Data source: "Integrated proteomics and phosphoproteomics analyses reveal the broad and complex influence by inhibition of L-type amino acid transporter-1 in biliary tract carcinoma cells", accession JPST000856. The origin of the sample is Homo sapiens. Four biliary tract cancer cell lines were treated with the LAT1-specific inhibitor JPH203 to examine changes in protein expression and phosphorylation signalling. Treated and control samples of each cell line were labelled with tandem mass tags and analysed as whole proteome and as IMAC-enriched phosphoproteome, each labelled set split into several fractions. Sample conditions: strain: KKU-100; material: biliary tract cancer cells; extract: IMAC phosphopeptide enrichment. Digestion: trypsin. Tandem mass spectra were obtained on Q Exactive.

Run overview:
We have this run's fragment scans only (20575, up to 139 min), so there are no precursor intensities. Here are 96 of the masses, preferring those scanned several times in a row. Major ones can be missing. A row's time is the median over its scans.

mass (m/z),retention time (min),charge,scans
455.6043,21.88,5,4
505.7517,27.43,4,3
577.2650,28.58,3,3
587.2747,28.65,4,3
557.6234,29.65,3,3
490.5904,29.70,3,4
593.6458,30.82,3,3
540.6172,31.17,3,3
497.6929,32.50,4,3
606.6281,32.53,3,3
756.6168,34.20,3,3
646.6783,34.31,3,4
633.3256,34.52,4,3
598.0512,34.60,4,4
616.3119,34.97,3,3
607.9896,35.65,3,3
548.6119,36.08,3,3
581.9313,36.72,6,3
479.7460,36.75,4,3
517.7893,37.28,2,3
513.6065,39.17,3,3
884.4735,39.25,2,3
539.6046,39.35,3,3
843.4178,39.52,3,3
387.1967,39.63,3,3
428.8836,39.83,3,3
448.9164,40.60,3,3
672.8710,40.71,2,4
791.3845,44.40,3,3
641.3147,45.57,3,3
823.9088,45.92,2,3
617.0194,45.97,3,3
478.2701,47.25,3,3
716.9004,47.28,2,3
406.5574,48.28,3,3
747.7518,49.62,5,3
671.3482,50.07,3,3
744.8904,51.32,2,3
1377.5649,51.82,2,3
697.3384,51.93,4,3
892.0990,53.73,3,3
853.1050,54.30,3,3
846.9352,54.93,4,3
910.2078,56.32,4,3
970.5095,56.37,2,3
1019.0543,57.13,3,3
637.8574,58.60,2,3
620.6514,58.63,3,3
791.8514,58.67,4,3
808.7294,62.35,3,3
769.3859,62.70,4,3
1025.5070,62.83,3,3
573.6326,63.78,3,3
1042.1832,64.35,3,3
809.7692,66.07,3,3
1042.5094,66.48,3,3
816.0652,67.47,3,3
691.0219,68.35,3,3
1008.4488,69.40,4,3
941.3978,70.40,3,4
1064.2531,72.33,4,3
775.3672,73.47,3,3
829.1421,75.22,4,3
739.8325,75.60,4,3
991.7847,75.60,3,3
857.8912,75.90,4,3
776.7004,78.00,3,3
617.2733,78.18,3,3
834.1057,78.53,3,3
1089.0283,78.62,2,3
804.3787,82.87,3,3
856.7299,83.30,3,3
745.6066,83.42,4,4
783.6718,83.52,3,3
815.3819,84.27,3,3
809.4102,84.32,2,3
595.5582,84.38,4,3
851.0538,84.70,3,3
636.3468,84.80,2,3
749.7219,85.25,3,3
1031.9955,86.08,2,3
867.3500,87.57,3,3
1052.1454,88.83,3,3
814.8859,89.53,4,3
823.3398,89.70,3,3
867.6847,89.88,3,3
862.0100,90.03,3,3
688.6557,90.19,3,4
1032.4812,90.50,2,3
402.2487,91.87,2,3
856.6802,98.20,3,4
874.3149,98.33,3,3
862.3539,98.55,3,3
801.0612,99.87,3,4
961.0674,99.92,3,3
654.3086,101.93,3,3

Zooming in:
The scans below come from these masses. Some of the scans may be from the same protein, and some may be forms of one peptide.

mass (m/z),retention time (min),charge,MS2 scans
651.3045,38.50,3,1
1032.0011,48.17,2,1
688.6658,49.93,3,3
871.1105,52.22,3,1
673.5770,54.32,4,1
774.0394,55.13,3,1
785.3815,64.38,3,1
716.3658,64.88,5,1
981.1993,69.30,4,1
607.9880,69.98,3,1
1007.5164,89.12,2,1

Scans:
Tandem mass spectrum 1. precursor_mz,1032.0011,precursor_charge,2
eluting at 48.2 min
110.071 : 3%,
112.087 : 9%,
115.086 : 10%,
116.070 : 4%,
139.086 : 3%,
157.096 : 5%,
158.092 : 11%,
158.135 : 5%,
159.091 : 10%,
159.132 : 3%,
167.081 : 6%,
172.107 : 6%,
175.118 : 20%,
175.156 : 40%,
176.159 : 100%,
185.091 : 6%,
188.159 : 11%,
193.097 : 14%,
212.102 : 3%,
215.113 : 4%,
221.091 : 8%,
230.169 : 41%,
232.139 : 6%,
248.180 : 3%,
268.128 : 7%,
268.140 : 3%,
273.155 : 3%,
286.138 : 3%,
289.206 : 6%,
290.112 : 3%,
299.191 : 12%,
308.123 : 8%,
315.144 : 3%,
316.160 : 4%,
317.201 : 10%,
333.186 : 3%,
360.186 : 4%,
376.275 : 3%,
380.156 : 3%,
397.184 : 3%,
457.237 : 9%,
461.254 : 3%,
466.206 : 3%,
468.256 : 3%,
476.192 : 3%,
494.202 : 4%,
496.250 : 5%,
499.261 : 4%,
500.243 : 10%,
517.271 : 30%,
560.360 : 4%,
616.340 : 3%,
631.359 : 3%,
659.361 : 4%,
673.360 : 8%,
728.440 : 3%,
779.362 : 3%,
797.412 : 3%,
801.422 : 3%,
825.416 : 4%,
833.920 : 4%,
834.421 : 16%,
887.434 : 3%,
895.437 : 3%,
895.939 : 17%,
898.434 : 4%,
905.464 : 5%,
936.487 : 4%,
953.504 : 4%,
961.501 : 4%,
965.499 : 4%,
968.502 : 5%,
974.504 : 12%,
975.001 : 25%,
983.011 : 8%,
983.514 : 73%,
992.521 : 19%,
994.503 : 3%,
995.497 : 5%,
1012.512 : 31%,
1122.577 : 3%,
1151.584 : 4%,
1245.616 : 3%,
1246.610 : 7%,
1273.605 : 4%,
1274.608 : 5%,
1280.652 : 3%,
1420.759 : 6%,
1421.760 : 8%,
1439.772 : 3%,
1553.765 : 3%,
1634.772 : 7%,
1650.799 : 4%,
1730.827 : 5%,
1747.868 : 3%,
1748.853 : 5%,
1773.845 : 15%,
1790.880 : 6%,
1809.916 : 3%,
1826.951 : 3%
Possible peptides: {"(tmt)-S(ph)PSWQRPNQGVPSTGR": "65%", "(tmt)-SPS(ph)WQRPNQGVPSTGR": "35%"}
Positional isomers that this scan does not fully resolve.
Protein: PDZ and LIM domain protein 5 (PDLIM5, Q96HC4)
Fragment ions under the best match: R-NH3 immonium = 112.087, y1-NH3 = 158.092, W immonium = 159.091, y1 = 175.118, y2-NH3 = 215.113, cleaved tag = 230.169, y2 = 232.139, PST-H2O internal = 268.128, PST internal = 286.138, y3-NH3 = 316.160, y3 = 333.186, PNQG internal = 397.184, PNQGV internal = 496.250, y5-H2O = 499.261, y5-NH3 = 500.243, y5 = 517.271, y6 = 616.340, y7 = 673.360, b5-H3PO4 = 797.412, y8 = 801.422, y15-NH3(2+) = 825.416, y15(2+) = 833.920, y9-NH3 = 898.434, b6-H3PO4 = 953.504, precursor-H3PO4(2+) = 983.011, y10-H2O = 994.503, y10 = 1012.512, y11-NH3 = 1151.584, b13 = 1730.827

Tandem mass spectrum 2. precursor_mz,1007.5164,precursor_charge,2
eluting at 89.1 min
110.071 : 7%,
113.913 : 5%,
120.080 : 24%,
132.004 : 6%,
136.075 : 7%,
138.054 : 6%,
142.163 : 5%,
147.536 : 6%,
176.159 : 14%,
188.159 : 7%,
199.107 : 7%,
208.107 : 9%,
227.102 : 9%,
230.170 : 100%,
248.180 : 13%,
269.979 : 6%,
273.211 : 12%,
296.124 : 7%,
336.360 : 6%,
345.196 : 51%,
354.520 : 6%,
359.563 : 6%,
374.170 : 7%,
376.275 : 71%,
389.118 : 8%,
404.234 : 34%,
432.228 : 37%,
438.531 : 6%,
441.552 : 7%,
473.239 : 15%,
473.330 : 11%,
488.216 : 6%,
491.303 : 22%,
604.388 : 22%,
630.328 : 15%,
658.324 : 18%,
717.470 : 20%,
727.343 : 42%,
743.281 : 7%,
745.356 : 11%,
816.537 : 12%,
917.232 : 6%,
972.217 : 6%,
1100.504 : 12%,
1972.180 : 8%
Possible peptides: {"(tmt)-DSPES(ph)PFEVIIDK(tmt)": "99%"}
Protein: Reticulon-3 (RTN3, O95197)
Fragment ions: F immonium = 120.080, PE-CO internal = 199.107, PE internal = 227.102, cleaved tag = 230.170, b1 = 345.196, PFE internal = 374.170, y1 = 376.275, a2 = 404.234, b2 = 432.228, PFEV internal = 473.239, y2 = 491.303, y3 = 604.388, a4 = 630.328, b4 = 658.324, y4 = 717.470, b5-H3PO4 = 727.343, y5 = 816.537, b8-H3PO4 = 1100.504

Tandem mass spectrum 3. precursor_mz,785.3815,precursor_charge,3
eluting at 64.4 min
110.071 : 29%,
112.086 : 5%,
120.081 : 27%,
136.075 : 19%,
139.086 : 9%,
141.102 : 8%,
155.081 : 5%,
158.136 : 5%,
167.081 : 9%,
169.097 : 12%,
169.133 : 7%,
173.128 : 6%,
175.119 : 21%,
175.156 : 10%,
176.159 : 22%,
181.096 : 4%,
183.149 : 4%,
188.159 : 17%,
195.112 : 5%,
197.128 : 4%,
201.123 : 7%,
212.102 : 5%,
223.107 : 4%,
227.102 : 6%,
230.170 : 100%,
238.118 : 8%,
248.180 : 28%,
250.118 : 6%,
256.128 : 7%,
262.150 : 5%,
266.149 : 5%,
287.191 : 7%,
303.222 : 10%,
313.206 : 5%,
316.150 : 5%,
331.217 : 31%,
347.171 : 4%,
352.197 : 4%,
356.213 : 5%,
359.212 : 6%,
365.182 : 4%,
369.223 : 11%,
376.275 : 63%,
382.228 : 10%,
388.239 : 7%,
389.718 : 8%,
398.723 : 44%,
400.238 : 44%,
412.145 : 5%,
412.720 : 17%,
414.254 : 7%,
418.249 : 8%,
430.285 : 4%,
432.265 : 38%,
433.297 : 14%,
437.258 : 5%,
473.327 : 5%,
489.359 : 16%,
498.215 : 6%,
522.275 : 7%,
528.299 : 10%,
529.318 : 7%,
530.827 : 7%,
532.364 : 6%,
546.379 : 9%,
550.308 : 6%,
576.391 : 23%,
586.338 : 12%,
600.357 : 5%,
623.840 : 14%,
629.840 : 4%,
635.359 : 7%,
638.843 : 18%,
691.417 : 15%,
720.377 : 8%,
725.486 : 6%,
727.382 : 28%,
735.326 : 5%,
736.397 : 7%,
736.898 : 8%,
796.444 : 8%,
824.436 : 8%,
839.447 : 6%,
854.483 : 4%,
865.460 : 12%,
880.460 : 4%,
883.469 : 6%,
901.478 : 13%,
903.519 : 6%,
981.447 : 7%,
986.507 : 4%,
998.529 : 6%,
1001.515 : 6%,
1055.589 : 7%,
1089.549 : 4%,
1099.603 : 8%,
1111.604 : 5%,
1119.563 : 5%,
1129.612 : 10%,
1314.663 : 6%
Possible peptides: {"(tmt)-TTPES(ph)PPYSSGSYDSIK(tmt)": "98%"}
Protein: Nucleolar protein 4-like (NOL4L, Q96MY1)
Fragment ions: Y immonium = 136.075, cleaved tag = 230.170, a1 = 303.222, DSI internal = 316.150, b1 = 331.217, y1 = 376.275, b2-H2O = 414.254, b2 = 432.265, y2 = 489.359, b3 = 529.318, y3 = 576.391, y4 = 691.417, b5-H3PO4 = 727.382, b6-H3PO4 = 824.436, y5 = 854.483, y7 = 998.529

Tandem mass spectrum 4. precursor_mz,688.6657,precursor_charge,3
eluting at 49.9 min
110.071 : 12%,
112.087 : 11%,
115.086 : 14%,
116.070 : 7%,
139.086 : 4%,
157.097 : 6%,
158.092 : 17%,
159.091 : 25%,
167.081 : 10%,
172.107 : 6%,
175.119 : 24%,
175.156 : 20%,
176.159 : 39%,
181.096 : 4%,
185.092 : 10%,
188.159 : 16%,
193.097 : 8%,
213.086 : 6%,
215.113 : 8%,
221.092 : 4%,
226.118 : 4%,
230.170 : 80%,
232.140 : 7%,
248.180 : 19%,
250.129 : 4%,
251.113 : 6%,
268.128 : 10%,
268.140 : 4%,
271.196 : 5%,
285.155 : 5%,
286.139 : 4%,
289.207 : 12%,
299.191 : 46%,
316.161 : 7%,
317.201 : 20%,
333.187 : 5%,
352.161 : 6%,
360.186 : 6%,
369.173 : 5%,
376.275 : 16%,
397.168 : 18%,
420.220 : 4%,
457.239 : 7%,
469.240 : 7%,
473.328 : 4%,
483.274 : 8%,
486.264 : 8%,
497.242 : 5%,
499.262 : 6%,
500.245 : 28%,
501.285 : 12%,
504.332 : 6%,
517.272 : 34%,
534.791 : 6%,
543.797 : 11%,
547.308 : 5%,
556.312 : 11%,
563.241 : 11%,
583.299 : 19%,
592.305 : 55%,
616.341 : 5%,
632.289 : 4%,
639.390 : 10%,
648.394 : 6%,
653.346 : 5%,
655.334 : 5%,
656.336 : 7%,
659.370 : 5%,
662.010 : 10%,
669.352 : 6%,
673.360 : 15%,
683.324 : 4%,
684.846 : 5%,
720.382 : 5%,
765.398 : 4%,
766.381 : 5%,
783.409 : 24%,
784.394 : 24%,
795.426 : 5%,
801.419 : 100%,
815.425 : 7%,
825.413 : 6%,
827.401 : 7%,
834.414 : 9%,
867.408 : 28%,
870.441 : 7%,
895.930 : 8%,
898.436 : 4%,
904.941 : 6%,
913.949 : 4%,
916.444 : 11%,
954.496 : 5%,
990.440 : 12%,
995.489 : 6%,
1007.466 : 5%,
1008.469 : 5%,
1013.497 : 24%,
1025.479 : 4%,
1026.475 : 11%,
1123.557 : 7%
Possible peptides: {"(tmt)-SPS(ph)WQRPN(deam)QGVPSTGR": "90%"}
Protein: PDZ and LIM domain protein 5 (PDLIM5, Q96HC4)
Fragment ions: R-NH3 immonium = 112.087, y1-NH3 = 158.092, W immonium = 159.091, y1 = 175.119, y2-NH3 = 215.113, cleaved tag = 230.170, y2 = 232.140, PST-H2O internal = 268.128, QGV internal = 285.155, PST internal = 286.139, a1 = 289.207, y3-NH3 = 316.161, b1 = 317.201, y3 = 333.187, y4 = 420.220, b3-H3PO4 = 483.274, QRPN(deam) internal = 497.242, y5-H2O = 499.262, y5-NH3 = 500.245, y5 = 517.272, b3-H2O = 563.241, b8-H3PO4(2+) = 583.299, y6 = 616.341, b8(2+) = 632.289, y7-NH3 = 656.336, b4-H3PO4 = 669.352, y7 = 673.360, y8-H2O = 783.409, y8-NH3 = 784.394, y8 = 801.419, y15-H3PO4(2+) = 825.413, y9-H2O = 898.436, y9 = 916.444, y10-H2O = 995.489, y10 = 1013.497

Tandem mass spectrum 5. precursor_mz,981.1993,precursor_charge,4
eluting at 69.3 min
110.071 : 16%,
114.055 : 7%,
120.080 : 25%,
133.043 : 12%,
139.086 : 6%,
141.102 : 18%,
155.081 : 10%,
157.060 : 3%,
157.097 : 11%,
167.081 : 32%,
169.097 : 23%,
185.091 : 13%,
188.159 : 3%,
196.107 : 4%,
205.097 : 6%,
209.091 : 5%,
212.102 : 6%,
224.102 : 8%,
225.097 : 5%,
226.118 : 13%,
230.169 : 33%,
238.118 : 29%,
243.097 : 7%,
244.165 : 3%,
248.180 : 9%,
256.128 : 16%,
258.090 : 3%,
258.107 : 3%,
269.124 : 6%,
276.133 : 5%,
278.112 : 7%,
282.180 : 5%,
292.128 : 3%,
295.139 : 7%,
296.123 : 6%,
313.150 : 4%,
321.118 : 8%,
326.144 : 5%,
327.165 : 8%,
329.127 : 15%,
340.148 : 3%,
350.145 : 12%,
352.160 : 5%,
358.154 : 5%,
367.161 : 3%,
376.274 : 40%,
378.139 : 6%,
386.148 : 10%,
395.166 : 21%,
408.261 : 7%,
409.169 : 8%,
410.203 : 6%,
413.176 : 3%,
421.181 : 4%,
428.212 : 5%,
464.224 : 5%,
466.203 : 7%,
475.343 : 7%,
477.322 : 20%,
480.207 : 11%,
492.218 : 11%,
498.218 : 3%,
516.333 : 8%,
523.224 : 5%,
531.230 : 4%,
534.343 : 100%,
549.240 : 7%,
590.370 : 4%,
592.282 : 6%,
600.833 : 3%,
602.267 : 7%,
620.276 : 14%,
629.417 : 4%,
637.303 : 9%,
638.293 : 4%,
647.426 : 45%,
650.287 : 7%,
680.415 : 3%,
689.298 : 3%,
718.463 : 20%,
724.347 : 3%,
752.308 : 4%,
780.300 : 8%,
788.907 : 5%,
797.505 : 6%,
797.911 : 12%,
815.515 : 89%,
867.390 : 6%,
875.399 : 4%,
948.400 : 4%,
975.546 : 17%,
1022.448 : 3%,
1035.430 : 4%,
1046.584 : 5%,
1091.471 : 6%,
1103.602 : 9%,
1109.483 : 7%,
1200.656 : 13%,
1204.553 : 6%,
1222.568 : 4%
Possible peptides: {"(ac)-AEPSAATQSHSISSSSFGAEPSAPGGGGS(ph)PGAC(cam)PALGTK(tmt)": "55%", "(ac)-AEPSAATQSHSISS(ph)SSFGAEPSAPGGGGSPGAC(cam)PALGTK(tmt)": "10%", "(ac)-AEPSAATQSHSISSSS(ph)FGAEPSAPGGGGSPGAC(cam)PALGTK(tmt)": "5%", "(ac)-AEPSAATQSHSISSS(ph)SFGAEPSAPGGGGSPGAC(cam)PALGTK(tmt)": "5%"}
Positional isomers that this scan does not fully resolve.
Protein: Reticulon-3 (RTN3, O95197), if the peptide is right
Fragment ions under the best match: H immonium = 110.071, b1 = 114.055, F immonium = 120.080, C(cam) immonium = 133.043, AP-CO internal = 141.102, PG internal = 155.081, PS-CO internal = 157.097, PS-H2O internal = 167.081, AP internal = 169.097, PS internal = 185.091, FG internal = 205.097, PGG internal = 212.102, SH internal = 225.097, APG internal = 226.118, cleaved tag = 230.169, PSA-H2O internal = 238.118, b2 = 243.097, PSA internal = 256.128, C(cam)P internal = 258.090, GAE internal = 258.107, PGGG internal = 269.124, FGA internal = 276.133, PAL internal = 282.180, SFG internal = 292.128, SAPG internal = 313.150, PGGGG internal = 326.144, PSAA internal = 327.165, AC(cam)P internal = 329.127, b3 = 340.148, y1 = 376.274, PGAC(cam) internal = 386.148, y6(2+) = 408.261, b4-H2O = 409.169, PSAPG internal = 410.203, PSAAT internal = 428.212, y2 = 477.322, b5-H2O = 480.207, b5 = 498.218, y3-H2O = 516.333, y3 = 534.343, y10(2+) = 600.833, y4-H2O = 629.417, y4 = 647.426, y5 = 718.463, y6-H2O = 797.505, y16-H3PO4(2+) = 797.911, y6 = 815.515, y7 = 975.546, b10 = 1022.448, y8 = 1046.584, b11-H2O = 1091.471, y9 = 1103.602, b11 = 1109.483, y10 = 1200.656, b12-H2O = 1204.553, b12 = 1222.568

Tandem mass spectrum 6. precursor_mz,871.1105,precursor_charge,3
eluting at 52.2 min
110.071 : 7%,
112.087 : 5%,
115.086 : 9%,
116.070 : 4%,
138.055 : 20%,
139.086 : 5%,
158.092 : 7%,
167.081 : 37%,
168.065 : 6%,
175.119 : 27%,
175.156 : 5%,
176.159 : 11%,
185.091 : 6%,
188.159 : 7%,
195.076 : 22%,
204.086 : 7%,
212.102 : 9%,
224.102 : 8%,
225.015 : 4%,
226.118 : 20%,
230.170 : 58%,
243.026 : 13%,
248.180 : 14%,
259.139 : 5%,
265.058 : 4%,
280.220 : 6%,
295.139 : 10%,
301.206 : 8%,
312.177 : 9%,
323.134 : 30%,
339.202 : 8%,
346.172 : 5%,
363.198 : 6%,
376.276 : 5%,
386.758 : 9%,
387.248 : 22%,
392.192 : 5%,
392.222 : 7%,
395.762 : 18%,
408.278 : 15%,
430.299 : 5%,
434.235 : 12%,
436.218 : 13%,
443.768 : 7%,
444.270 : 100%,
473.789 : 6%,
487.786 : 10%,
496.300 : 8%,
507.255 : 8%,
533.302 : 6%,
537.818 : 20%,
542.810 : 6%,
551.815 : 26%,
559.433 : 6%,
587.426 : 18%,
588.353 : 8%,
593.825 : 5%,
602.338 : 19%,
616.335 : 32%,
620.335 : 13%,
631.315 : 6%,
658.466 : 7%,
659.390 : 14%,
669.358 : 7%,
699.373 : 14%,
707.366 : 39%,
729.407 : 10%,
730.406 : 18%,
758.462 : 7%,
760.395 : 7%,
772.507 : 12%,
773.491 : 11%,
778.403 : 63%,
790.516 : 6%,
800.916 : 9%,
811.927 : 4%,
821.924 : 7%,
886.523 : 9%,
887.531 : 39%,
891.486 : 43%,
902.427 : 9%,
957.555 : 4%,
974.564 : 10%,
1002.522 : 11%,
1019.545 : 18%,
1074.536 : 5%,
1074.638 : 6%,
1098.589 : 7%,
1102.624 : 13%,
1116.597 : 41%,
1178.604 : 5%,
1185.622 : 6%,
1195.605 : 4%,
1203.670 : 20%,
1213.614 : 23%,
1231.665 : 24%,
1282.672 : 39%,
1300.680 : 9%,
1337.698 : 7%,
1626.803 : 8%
Possible peptides: {"(tmt)-K(tmt)ANN(deam)S(ph)QEPSPQLASSVASTR": "75%", "(tmt)-K(tmt)AN(deam)NS(ph)QEPSPQLASSVASTR": "15%"}
Protein: PDZ and LIM domain protein 5 (PDLIM5, Q96HC4)
Fragment ions under the best match: R-NH3 immonium = 112.087, y1-NH3 = 158.092, PS-H2O internal = 167.081, y1 = 175.119, PS internal = 185.091, PQ internal = 226.118, cleaved tag = 230.170, y2-NH3 = 259.139, PQL internal = 339.202, y3-NH3 = 346.172, y3 = 363.198, b3(2+) = 386.758, y4 = 434.235, b4(2+) = 444.270, y5 = 533.302, b6-H3PO4(2+) = 542.810, a1 = 559.433, b1 = 587.426, y6 = 620.335, b2 = 658.466, b9-H3PO4(2+) = 699.373, y7 = 707.366, y8-H2O = 760.395, b3 = 772.507, y8 = 778.403, b11-H3PO4(2+) = 811.927, b4 = 887.531, y9 = 891.486, y10-NH3 = 1002.522, y10 = 1019.545, y11-H2O = 1098.589, y11 = 1116.597, y12-H2O = 1185.622, y13-H2O = 1282.672, y13 = 1300.680, y16-H3PO4 = 1626.803

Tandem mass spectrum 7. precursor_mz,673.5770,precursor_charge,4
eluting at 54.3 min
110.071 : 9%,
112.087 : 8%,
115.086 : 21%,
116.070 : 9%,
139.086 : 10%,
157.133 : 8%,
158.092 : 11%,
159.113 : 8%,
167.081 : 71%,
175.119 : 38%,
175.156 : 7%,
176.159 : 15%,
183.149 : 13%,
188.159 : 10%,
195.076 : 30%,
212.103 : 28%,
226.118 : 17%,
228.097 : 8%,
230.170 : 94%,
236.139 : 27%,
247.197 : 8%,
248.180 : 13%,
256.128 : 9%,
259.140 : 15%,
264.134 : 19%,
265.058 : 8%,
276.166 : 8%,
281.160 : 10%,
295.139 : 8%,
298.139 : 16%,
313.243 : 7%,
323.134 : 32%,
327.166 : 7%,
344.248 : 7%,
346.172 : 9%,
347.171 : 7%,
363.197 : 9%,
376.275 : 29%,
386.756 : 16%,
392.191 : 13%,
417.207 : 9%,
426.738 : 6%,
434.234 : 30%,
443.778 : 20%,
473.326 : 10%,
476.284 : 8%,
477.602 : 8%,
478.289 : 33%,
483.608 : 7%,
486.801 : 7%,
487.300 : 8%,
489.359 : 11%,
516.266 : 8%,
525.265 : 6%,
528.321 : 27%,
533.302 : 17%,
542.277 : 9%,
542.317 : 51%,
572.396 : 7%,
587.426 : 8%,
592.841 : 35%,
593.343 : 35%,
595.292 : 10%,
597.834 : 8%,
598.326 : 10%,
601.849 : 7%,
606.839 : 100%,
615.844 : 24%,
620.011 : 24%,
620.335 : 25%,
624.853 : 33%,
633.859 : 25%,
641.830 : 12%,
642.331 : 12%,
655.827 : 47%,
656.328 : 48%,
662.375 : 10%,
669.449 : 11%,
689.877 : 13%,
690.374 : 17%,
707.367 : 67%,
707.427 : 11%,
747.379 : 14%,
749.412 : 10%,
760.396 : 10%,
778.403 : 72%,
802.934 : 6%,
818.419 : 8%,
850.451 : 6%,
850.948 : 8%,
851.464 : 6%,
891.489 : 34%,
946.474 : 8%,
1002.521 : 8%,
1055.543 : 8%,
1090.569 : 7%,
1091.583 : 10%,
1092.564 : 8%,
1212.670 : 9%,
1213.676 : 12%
Possible peptides: {"(tmt)-K(tmt)ANNS(ph)QEPS(ph)PQLASSVASTR as its M+1 isotope": "90%", "(tmt)-K(tmt)ANNS(ph)QEPS(ph)PQ(deam)LASSVASTR": "10%"}
Either deamidation, or the instrument picked a heavier isotope.
Protein: PDZ and LIM domain protein 5 (PDLIM5, Q96HC4)
Fragment ions under the best match: R-NH3 immonium = 112.087, y1-NH3 = 158.092, y1 = 175.119, cleaved tag = 230.170, y2-NH3 = 259.140, y2 = 276.166, y3-NH3 = 346.172, y3 = 363.197, b3(2+) = 386.756, y4-NH3 = 417.207, y4 = 434.234, b4(2+) = 443.778, b5-H3PO4(2+) = 478.289, y5 = 533.302, b6-H3PO4(2+) = 542.317, b1 = 587.426, b7-H3PO4(2+) = 606.839, y6 = 620.335, b7(2+) = 655.827, b7(2+) 13C = 656.328, y7 = 707.367, y8-H2O = 760.396, y8 = 778.403, y9 = 891.489, y10-NH3 = 1002.521, b7-H3PO4 = 1212.670, b7-H3PO4 13C = 1213.676

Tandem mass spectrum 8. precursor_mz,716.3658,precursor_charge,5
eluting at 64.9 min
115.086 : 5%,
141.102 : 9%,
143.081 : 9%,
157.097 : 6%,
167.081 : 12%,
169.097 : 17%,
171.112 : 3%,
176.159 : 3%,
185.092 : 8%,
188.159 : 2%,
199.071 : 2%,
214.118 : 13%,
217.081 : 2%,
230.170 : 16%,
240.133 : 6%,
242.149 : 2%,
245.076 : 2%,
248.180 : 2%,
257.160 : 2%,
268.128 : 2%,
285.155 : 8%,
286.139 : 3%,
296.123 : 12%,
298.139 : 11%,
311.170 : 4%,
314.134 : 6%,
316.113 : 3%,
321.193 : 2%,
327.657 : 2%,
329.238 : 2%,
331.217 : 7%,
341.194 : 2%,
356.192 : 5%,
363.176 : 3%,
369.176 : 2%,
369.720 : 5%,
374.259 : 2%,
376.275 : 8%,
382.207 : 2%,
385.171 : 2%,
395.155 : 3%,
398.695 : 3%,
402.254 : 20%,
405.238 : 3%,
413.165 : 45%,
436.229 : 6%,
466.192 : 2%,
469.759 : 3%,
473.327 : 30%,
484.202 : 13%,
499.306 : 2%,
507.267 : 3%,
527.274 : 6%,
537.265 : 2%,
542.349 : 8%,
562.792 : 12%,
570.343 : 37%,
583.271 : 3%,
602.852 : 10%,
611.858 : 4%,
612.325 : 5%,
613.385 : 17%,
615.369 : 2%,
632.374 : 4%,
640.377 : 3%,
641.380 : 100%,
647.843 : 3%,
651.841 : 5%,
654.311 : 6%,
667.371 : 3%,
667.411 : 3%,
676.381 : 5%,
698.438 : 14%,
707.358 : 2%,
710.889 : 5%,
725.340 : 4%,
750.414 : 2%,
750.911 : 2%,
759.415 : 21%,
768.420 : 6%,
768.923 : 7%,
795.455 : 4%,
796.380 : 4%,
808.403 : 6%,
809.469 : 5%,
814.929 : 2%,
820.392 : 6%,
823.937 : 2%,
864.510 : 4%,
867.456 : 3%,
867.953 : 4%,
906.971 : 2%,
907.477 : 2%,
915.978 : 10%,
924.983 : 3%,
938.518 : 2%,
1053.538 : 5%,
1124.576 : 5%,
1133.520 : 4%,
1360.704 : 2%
Possible peptides: {"(tmt)-TAPAAPAEDAVAAAAAAPSEPSEPSRPS(ph)PQPK(tmt)": "85%", "(tmt)-TAPAAPAEDAVAAAAAAPSEPSEPS(ph)RPSPQPK(tmt)": "10%"}
Positional isomers that this scan does not fully resolve.
Protein: Pleckstrin homology-like domain family A member 2 (PHLDA2, Q53GA4)
Fragment ions under the best match: AA-CO internal = 115.086, AP-CO internal = 141.102, AA internal = 143.081, PS-CO internal = 157.097, PS-H2O internal = 167.081, AP internal = 169.097, AV internal = 171.112, PS internal = 185.092, SE-H2O internal = 199.071, AAA internal = 214.118, SE internal = 217.081, cleaved tag = 230.170, APA internal = 240.133, AVA internal = 242.149, ED internal = 245.076, AAAA internal = 285.155, DAV internal = 286.139, PSE-H2O internal = 296.123, PAE internal = 298.139, APAA internal = 311.170, PSE internal = 314.134, AED internal = 316.113, b1 = 331.217, PSR internal = 341.194, APAE internal = 369.176, a2 = 374.259, y1 = 376.275, APSE internal = 385.171, b2 = 402.254, PAED internal = 413.165, y2 = 473.327, PAEDA internal = 484.202, b3 = 499.306, PAAPAE internal = 537.265, a4 = 542.349, b4 = 570.343, PAEDAV internal = 583.271, y9-H3PO4(2+) = 602.852, a5 = 613.385, b5 = 641.380, y9(2+) = 651.841, y10-H3PO4(2+) = 667.371, y4 = 698.438, y10-H2O(2+) = 707.358, y11-H3PO4(2+) = 710.889, y12-H3PO4(2+) = 759.415, y12(2+) = 808.403, b7 = 809.469, y13-H3PO4(2+) = 823.937, y6-H3PO4 = 864.510, y14-H3PO4(2+) = 867.456, y14-H3PO4(2+) 13C = 867.953, y15-H3PO4(2+) = 915.978, b8 = 938.518, b9 = 1053.538, b10 = 1124.576

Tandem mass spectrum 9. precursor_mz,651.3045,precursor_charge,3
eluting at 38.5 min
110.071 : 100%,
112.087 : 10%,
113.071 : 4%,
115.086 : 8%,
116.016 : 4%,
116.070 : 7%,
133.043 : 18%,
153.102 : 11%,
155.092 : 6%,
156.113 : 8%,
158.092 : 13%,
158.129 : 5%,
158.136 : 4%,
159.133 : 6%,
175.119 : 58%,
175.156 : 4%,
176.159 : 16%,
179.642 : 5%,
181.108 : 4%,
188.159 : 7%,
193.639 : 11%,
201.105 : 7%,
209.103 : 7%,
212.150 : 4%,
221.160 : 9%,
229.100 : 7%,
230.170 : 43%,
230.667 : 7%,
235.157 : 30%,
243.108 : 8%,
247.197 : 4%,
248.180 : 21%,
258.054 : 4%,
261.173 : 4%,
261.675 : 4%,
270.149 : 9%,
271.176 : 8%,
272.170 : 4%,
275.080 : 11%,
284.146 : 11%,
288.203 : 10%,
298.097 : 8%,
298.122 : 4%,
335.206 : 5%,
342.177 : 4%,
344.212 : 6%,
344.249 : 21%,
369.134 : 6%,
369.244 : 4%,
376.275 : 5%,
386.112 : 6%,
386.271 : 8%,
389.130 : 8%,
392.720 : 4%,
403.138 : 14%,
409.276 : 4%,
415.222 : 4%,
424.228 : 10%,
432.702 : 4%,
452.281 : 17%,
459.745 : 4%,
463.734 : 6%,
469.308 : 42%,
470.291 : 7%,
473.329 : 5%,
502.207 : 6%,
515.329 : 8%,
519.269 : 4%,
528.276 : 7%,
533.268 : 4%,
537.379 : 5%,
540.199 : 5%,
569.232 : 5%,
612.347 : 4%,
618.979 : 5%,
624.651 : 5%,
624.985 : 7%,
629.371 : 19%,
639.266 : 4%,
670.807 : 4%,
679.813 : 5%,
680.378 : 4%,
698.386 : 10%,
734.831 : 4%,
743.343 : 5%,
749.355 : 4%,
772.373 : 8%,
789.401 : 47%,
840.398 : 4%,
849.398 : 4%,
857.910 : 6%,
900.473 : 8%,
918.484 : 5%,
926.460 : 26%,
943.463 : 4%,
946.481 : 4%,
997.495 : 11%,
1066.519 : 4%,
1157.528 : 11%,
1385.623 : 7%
Possible peptides: {"(tmt)-RT(ph)PMC(cam)AHC(cam)NQVIR": "99%"}
Protein: PDZ and LIM domain protein 5 (PDLIM5, Q96HC4)
Fragment ions: H immonium = 110.071, R-NH3 immonium = 112.087, C(cam) immonium = 133.043, y1-NH3 = 158.092, y1 = 175.119, AH-CO internal = 181.108, b1(2+) = 193.639, PM-CO internal = 201.105, AH internal = 209.103, PM internal = 229.100, cleaved tag = 230.170, b2-H3PO4(2+) = 235.157, NQ internal = 243.108, y2-NH3 = 271.176, C(cam)N internal = 275.080, b2(2+) = 284.146, y2 = 288.203, HC(cam) internal = 298.097, NQV internal = 342.177, C(cam)AH internal = 369.134, b1 = 386.271, PMC(cam) internal = 389.130, C(cam)NQ internal = 403.138, y7(2+) = 463.734, b2-H3PO4 = 469.308, C(cam)NQV internal = 502.207, y4 = 515.329, b7-H3PO4(2+) = 533.268, HC(cam)NQ internal = 540.199, y5-NH3 = 612.347, y5 = 629.371, y12-H3PO4(2+) = 734.831, y6-NH3 = 772.373, y6 = 789.401, y7 = 926.460, y8 = 997.495, y9 = 1157.528, y11 = 1385.623

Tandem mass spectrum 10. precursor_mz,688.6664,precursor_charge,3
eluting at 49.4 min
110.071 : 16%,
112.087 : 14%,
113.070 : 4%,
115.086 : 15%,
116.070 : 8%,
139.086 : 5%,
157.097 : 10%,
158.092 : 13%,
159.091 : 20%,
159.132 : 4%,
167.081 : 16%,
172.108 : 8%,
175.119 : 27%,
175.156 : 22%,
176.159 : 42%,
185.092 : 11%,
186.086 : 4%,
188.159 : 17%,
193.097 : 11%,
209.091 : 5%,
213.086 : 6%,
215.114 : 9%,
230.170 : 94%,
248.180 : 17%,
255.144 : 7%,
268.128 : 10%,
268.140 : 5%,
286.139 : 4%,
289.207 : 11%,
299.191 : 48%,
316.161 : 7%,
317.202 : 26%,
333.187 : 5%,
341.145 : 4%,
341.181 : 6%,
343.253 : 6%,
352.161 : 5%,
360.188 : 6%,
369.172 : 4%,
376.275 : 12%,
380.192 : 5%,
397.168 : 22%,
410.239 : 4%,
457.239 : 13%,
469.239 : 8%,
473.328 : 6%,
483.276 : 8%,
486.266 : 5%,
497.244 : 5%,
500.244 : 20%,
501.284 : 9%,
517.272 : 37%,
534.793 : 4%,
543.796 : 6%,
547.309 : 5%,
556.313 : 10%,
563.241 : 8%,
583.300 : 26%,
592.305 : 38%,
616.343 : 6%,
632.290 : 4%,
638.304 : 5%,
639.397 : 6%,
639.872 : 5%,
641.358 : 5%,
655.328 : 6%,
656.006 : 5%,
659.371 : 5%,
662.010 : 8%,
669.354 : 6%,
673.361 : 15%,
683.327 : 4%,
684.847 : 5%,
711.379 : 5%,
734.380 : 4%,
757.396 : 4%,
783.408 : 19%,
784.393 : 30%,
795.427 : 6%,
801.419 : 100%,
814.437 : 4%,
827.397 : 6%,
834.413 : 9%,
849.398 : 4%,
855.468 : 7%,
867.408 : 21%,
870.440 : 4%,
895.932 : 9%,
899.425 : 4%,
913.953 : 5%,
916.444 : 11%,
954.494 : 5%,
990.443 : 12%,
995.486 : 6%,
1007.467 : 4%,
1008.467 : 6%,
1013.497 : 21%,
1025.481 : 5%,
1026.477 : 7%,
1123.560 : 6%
The same precursor as scan 4. Shared peaks include scan 4's y1, y3, y5, y6, y7, y8, y9 and y10.
Possible peptides: {"(tmt)-SPS(ph)WQRPN(deam)QGVPSTGR": "90%"}
Protein: PDZ and LIM domain protein 5 (PDLIM5, Q96HC4)
Fragment ions: R-NH3 immonium = 112.087, y1-NH3 = 158.092, W immonium = 159.091, y1 = 175.119, y2-NH3 = 215.114, cleaved tag = 230.170, PST-H2O internal = 268.128, PST internal = 286.139, a1 = 289.207, y3-NH3 = 316.161, b1 = 317.202, y3 = 333.187, PN(deam)Q internal = 341.145, GVPS internal = 341.181, b3-H3PO4 = 483.276, QRPN(deam) internal = 497.244, y5-NH3 = 500.244, y5 = 517.272, b3-H2O = 563.241, b8-H3PO4(2+) = 583.300, y6 = 616.343, b8(2+) = 632.290, precursor-H3PO4(3+) = 656.006, b4-H3PO4 = 669.354, y7 = 673.361, y8-H2O = 783.408, y8-NH3 = 784.393, y8 = 801.419, y9-NH3 = 899.425, y9 = 916.444, y10-H2O = 995.486, y10 = 1013.497

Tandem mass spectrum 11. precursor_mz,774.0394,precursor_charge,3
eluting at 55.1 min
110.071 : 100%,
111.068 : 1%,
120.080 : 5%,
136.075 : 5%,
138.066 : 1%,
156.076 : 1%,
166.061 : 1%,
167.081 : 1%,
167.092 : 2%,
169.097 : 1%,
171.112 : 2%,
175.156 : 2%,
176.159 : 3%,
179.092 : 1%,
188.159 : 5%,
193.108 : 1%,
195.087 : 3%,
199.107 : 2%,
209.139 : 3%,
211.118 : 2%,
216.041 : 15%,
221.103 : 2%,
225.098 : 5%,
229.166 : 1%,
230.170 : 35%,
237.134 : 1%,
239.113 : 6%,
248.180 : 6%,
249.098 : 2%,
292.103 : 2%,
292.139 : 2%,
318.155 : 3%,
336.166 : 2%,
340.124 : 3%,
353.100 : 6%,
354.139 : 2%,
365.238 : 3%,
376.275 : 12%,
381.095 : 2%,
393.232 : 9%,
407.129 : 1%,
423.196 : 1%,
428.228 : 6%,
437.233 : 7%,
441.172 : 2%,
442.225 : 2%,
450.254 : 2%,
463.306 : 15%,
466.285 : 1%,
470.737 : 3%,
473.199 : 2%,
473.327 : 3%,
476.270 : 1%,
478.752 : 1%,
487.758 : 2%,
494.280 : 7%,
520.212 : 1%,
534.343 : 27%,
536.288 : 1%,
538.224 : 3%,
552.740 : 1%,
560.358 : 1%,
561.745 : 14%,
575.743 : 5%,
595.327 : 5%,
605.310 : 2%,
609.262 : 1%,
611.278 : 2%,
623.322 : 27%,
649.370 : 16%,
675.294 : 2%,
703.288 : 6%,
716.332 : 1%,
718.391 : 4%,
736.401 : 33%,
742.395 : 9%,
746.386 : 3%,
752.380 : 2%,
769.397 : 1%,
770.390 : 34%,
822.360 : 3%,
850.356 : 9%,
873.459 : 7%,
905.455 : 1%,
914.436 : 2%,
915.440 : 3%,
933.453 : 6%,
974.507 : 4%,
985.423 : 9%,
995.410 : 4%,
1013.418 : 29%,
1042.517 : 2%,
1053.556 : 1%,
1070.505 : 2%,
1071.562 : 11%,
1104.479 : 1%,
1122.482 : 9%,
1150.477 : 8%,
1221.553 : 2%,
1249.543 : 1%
Possible peptides: {"(tmt)-YTEFY(ph)HVPTHSDASK(tmt)": "90%", "(tmt)-YT(ph)EFYHVPTHSDASK(tmt)": "5%"}
Positional isomers that this scan does not fully resolve.
Protein: PDZ and LIM domain protein 5 (PDLIM5, Q96HC4)
Fragment ions under the best match: H immonium = 110.071, F immonium = 120.080, Y immonium = 136.075, PT-CO internal = 171.112, PT internal = 199.107, HV-CO internal = 209.139, TH-CO internal = 211.118, Y(ph) immonium = 216.041, TH-H2O internal = 221.103, HS internal = 225.098, cleaved tag = 230.170, HV internal = 237.134, TH internal = 239.113, PTH-H2O internal = 318.155, PTH internal = 336.166, HSD internal = 340.124, Y(ph)H-CO internal = 353.100, a1 = 365.238, y1 = 376.275, Y(ph)H internal = 381.095, b1 = 393.232, PTHS internal = 423.196, y6-H2O(2+) = 428.228, y6(2+) = 437.233, THSD internal = 441.172, y2 = 463.306, a2 = 466.285, b2-H2O = 476.270, y7-H2O(2+) = 478.752, y7(2+) = 487.758, b2 = 494.280, y3 = 534.343, y8(2+) = 536.288, PTHSD internal = 538.224, b6(2+) = 575.743, a3 = 595.327, b3-H2O = 605.310, PTHSDA internal = 609.262, b3 = 623.322, y4 = 649.370, y5-H2O = 718.391, y5 = 736.401, a4 = 742.395, b4-H2O = 752.380, b4 = 770.390, y6 = 873.459, y7 = 974.507, a5 = 985.423, b5-H2O = 995.410, b5 = 1013.418, y8-H2O = 1053.556, y8 = 1071.562, a6 = 1122.482, b6 = 1150.477, a7 = 1221.553, b7 = 1249.543

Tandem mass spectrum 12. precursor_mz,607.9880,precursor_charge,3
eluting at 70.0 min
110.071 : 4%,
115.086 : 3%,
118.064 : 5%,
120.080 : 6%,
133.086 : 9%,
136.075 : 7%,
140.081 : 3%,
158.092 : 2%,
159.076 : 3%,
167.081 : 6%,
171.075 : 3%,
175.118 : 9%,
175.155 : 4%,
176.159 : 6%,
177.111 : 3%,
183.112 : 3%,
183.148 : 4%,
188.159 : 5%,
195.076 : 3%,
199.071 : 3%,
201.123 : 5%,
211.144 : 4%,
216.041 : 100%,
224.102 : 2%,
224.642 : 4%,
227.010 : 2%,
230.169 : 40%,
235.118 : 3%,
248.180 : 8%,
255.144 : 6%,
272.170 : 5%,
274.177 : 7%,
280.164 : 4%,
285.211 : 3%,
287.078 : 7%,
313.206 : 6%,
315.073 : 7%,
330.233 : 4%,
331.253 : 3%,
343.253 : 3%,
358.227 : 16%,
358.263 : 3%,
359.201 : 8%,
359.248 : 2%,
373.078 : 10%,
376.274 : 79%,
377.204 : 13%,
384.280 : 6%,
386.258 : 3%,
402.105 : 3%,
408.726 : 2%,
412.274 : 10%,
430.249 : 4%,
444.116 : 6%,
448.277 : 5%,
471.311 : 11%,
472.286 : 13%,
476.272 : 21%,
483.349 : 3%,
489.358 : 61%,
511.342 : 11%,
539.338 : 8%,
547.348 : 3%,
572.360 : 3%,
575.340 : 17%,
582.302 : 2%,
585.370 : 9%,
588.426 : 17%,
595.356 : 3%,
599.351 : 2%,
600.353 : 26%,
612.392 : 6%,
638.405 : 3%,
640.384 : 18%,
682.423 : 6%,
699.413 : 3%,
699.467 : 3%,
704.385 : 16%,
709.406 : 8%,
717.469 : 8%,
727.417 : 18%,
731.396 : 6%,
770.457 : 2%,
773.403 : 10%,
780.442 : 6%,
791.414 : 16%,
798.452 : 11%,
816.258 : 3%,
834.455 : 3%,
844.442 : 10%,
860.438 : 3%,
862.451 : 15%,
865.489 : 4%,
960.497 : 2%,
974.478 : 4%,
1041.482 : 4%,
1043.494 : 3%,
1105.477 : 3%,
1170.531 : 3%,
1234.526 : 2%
Possible peptides: {"(tmt)-M(ox)VVESAY(ph)EVIK(tmt)": "99%"}
Protein: L-lactate dehydrogenase B chain (LDHB, P07195)
Fragment ions: Y immonium = 136.075, Y(ph) immonium = 216.041, cleaved tag = 230.169, y1-H2O = 358.263, y1-NH3 = 359.248, y1 = 376.274, b1 = 377.204, SAY(ph) internal = 402.105, b2-CH4SO = 412.274, AY(ph)E internal = 444.116, a2 = 448.277, b2 = 476.272, y2 = 489.358, b3-CH4SO = 511.342, a3 = 547.348, b3 = 575.340, y3 = 588.426, b4-CH4SO = 640.384, b4 = 704.385, y4 = 717.469, b5-CH4SO = 727.417, b5-H2O = 773.403, b5 = 791.414, b6-CH4SO = 798.452, a6 = 834.455, b6-H2O = 844.442, b6 = 862.451, y5 = 960.497, b7-CH4SO = 1041.482, b7 = 1105.477, b8-CH4SO = 1170.531, b8 = 1234.526

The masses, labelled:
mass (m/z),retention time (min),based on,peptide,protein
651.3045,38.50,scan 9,(tmt)-RT(ph)PMC(cam)AHC(cam)NQVIR,PDLIM5
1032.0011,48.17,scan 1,(tmt)-S(ph)PSWQRPNQGVPSTGR (site uncertain),PDLIM5
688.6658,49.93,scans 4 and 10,(tmt)-SPS(ph)WQRPN(deam)QGVPSTGR,PDLIM5
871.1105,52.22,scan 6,(tmt)-K(tmt)ANN(deam)S(ph)QEPSPQLASSVASTR (uncertain),PDLIM5
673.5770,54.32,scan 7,(tmt)-K(tmt)ANNS(ph)QEPS(ph)PQLASSVASTR as its M+1 isotope,PDLIM5
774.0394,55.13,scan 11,(tmt)-YTEFY(ph)HVPTHSDASK(tmt) (site uncertain),PDLIM5
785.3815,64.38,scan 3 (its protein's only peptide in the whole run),(tmt)-TTPES(ph)PPYSSGSYDSIK(tmt),NOL4L (rests on one peptide)
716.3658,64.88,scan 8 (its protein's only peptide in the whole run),(tmt)-TAPAAPAEDAVAAAAAAPSEPSEPSRPS(ph)PQPK(tmt) (site uncertain),PHLDA2 (rests on one peptide)
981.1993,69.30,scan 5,(ac)-AEPSAATQSHSISSSSFGAEPSAPGGGGS(ph)PGAC(cam)PALGTK(tmt) (uncertain),"RTN3, if the peptide is right"
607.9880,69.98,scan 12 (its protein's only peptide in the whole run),(tmt)-M(ox)VVESAY(ph)EVIK(tmt),LDHB (rests on one peptide)
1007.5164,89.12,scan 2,(tmt)-DSPES(ph)PFEVIIDK(tmt),RTN3

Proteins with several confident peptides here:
- Scans 1, 4, 6, 7, 9, 10 and 11: 4 peptides of PDZ and LIM domain protein 5 (PDLIM5, Q96HC4). These scans cover residues 247-261, 305-324, 360-375 and 416-428 of its 596 residues.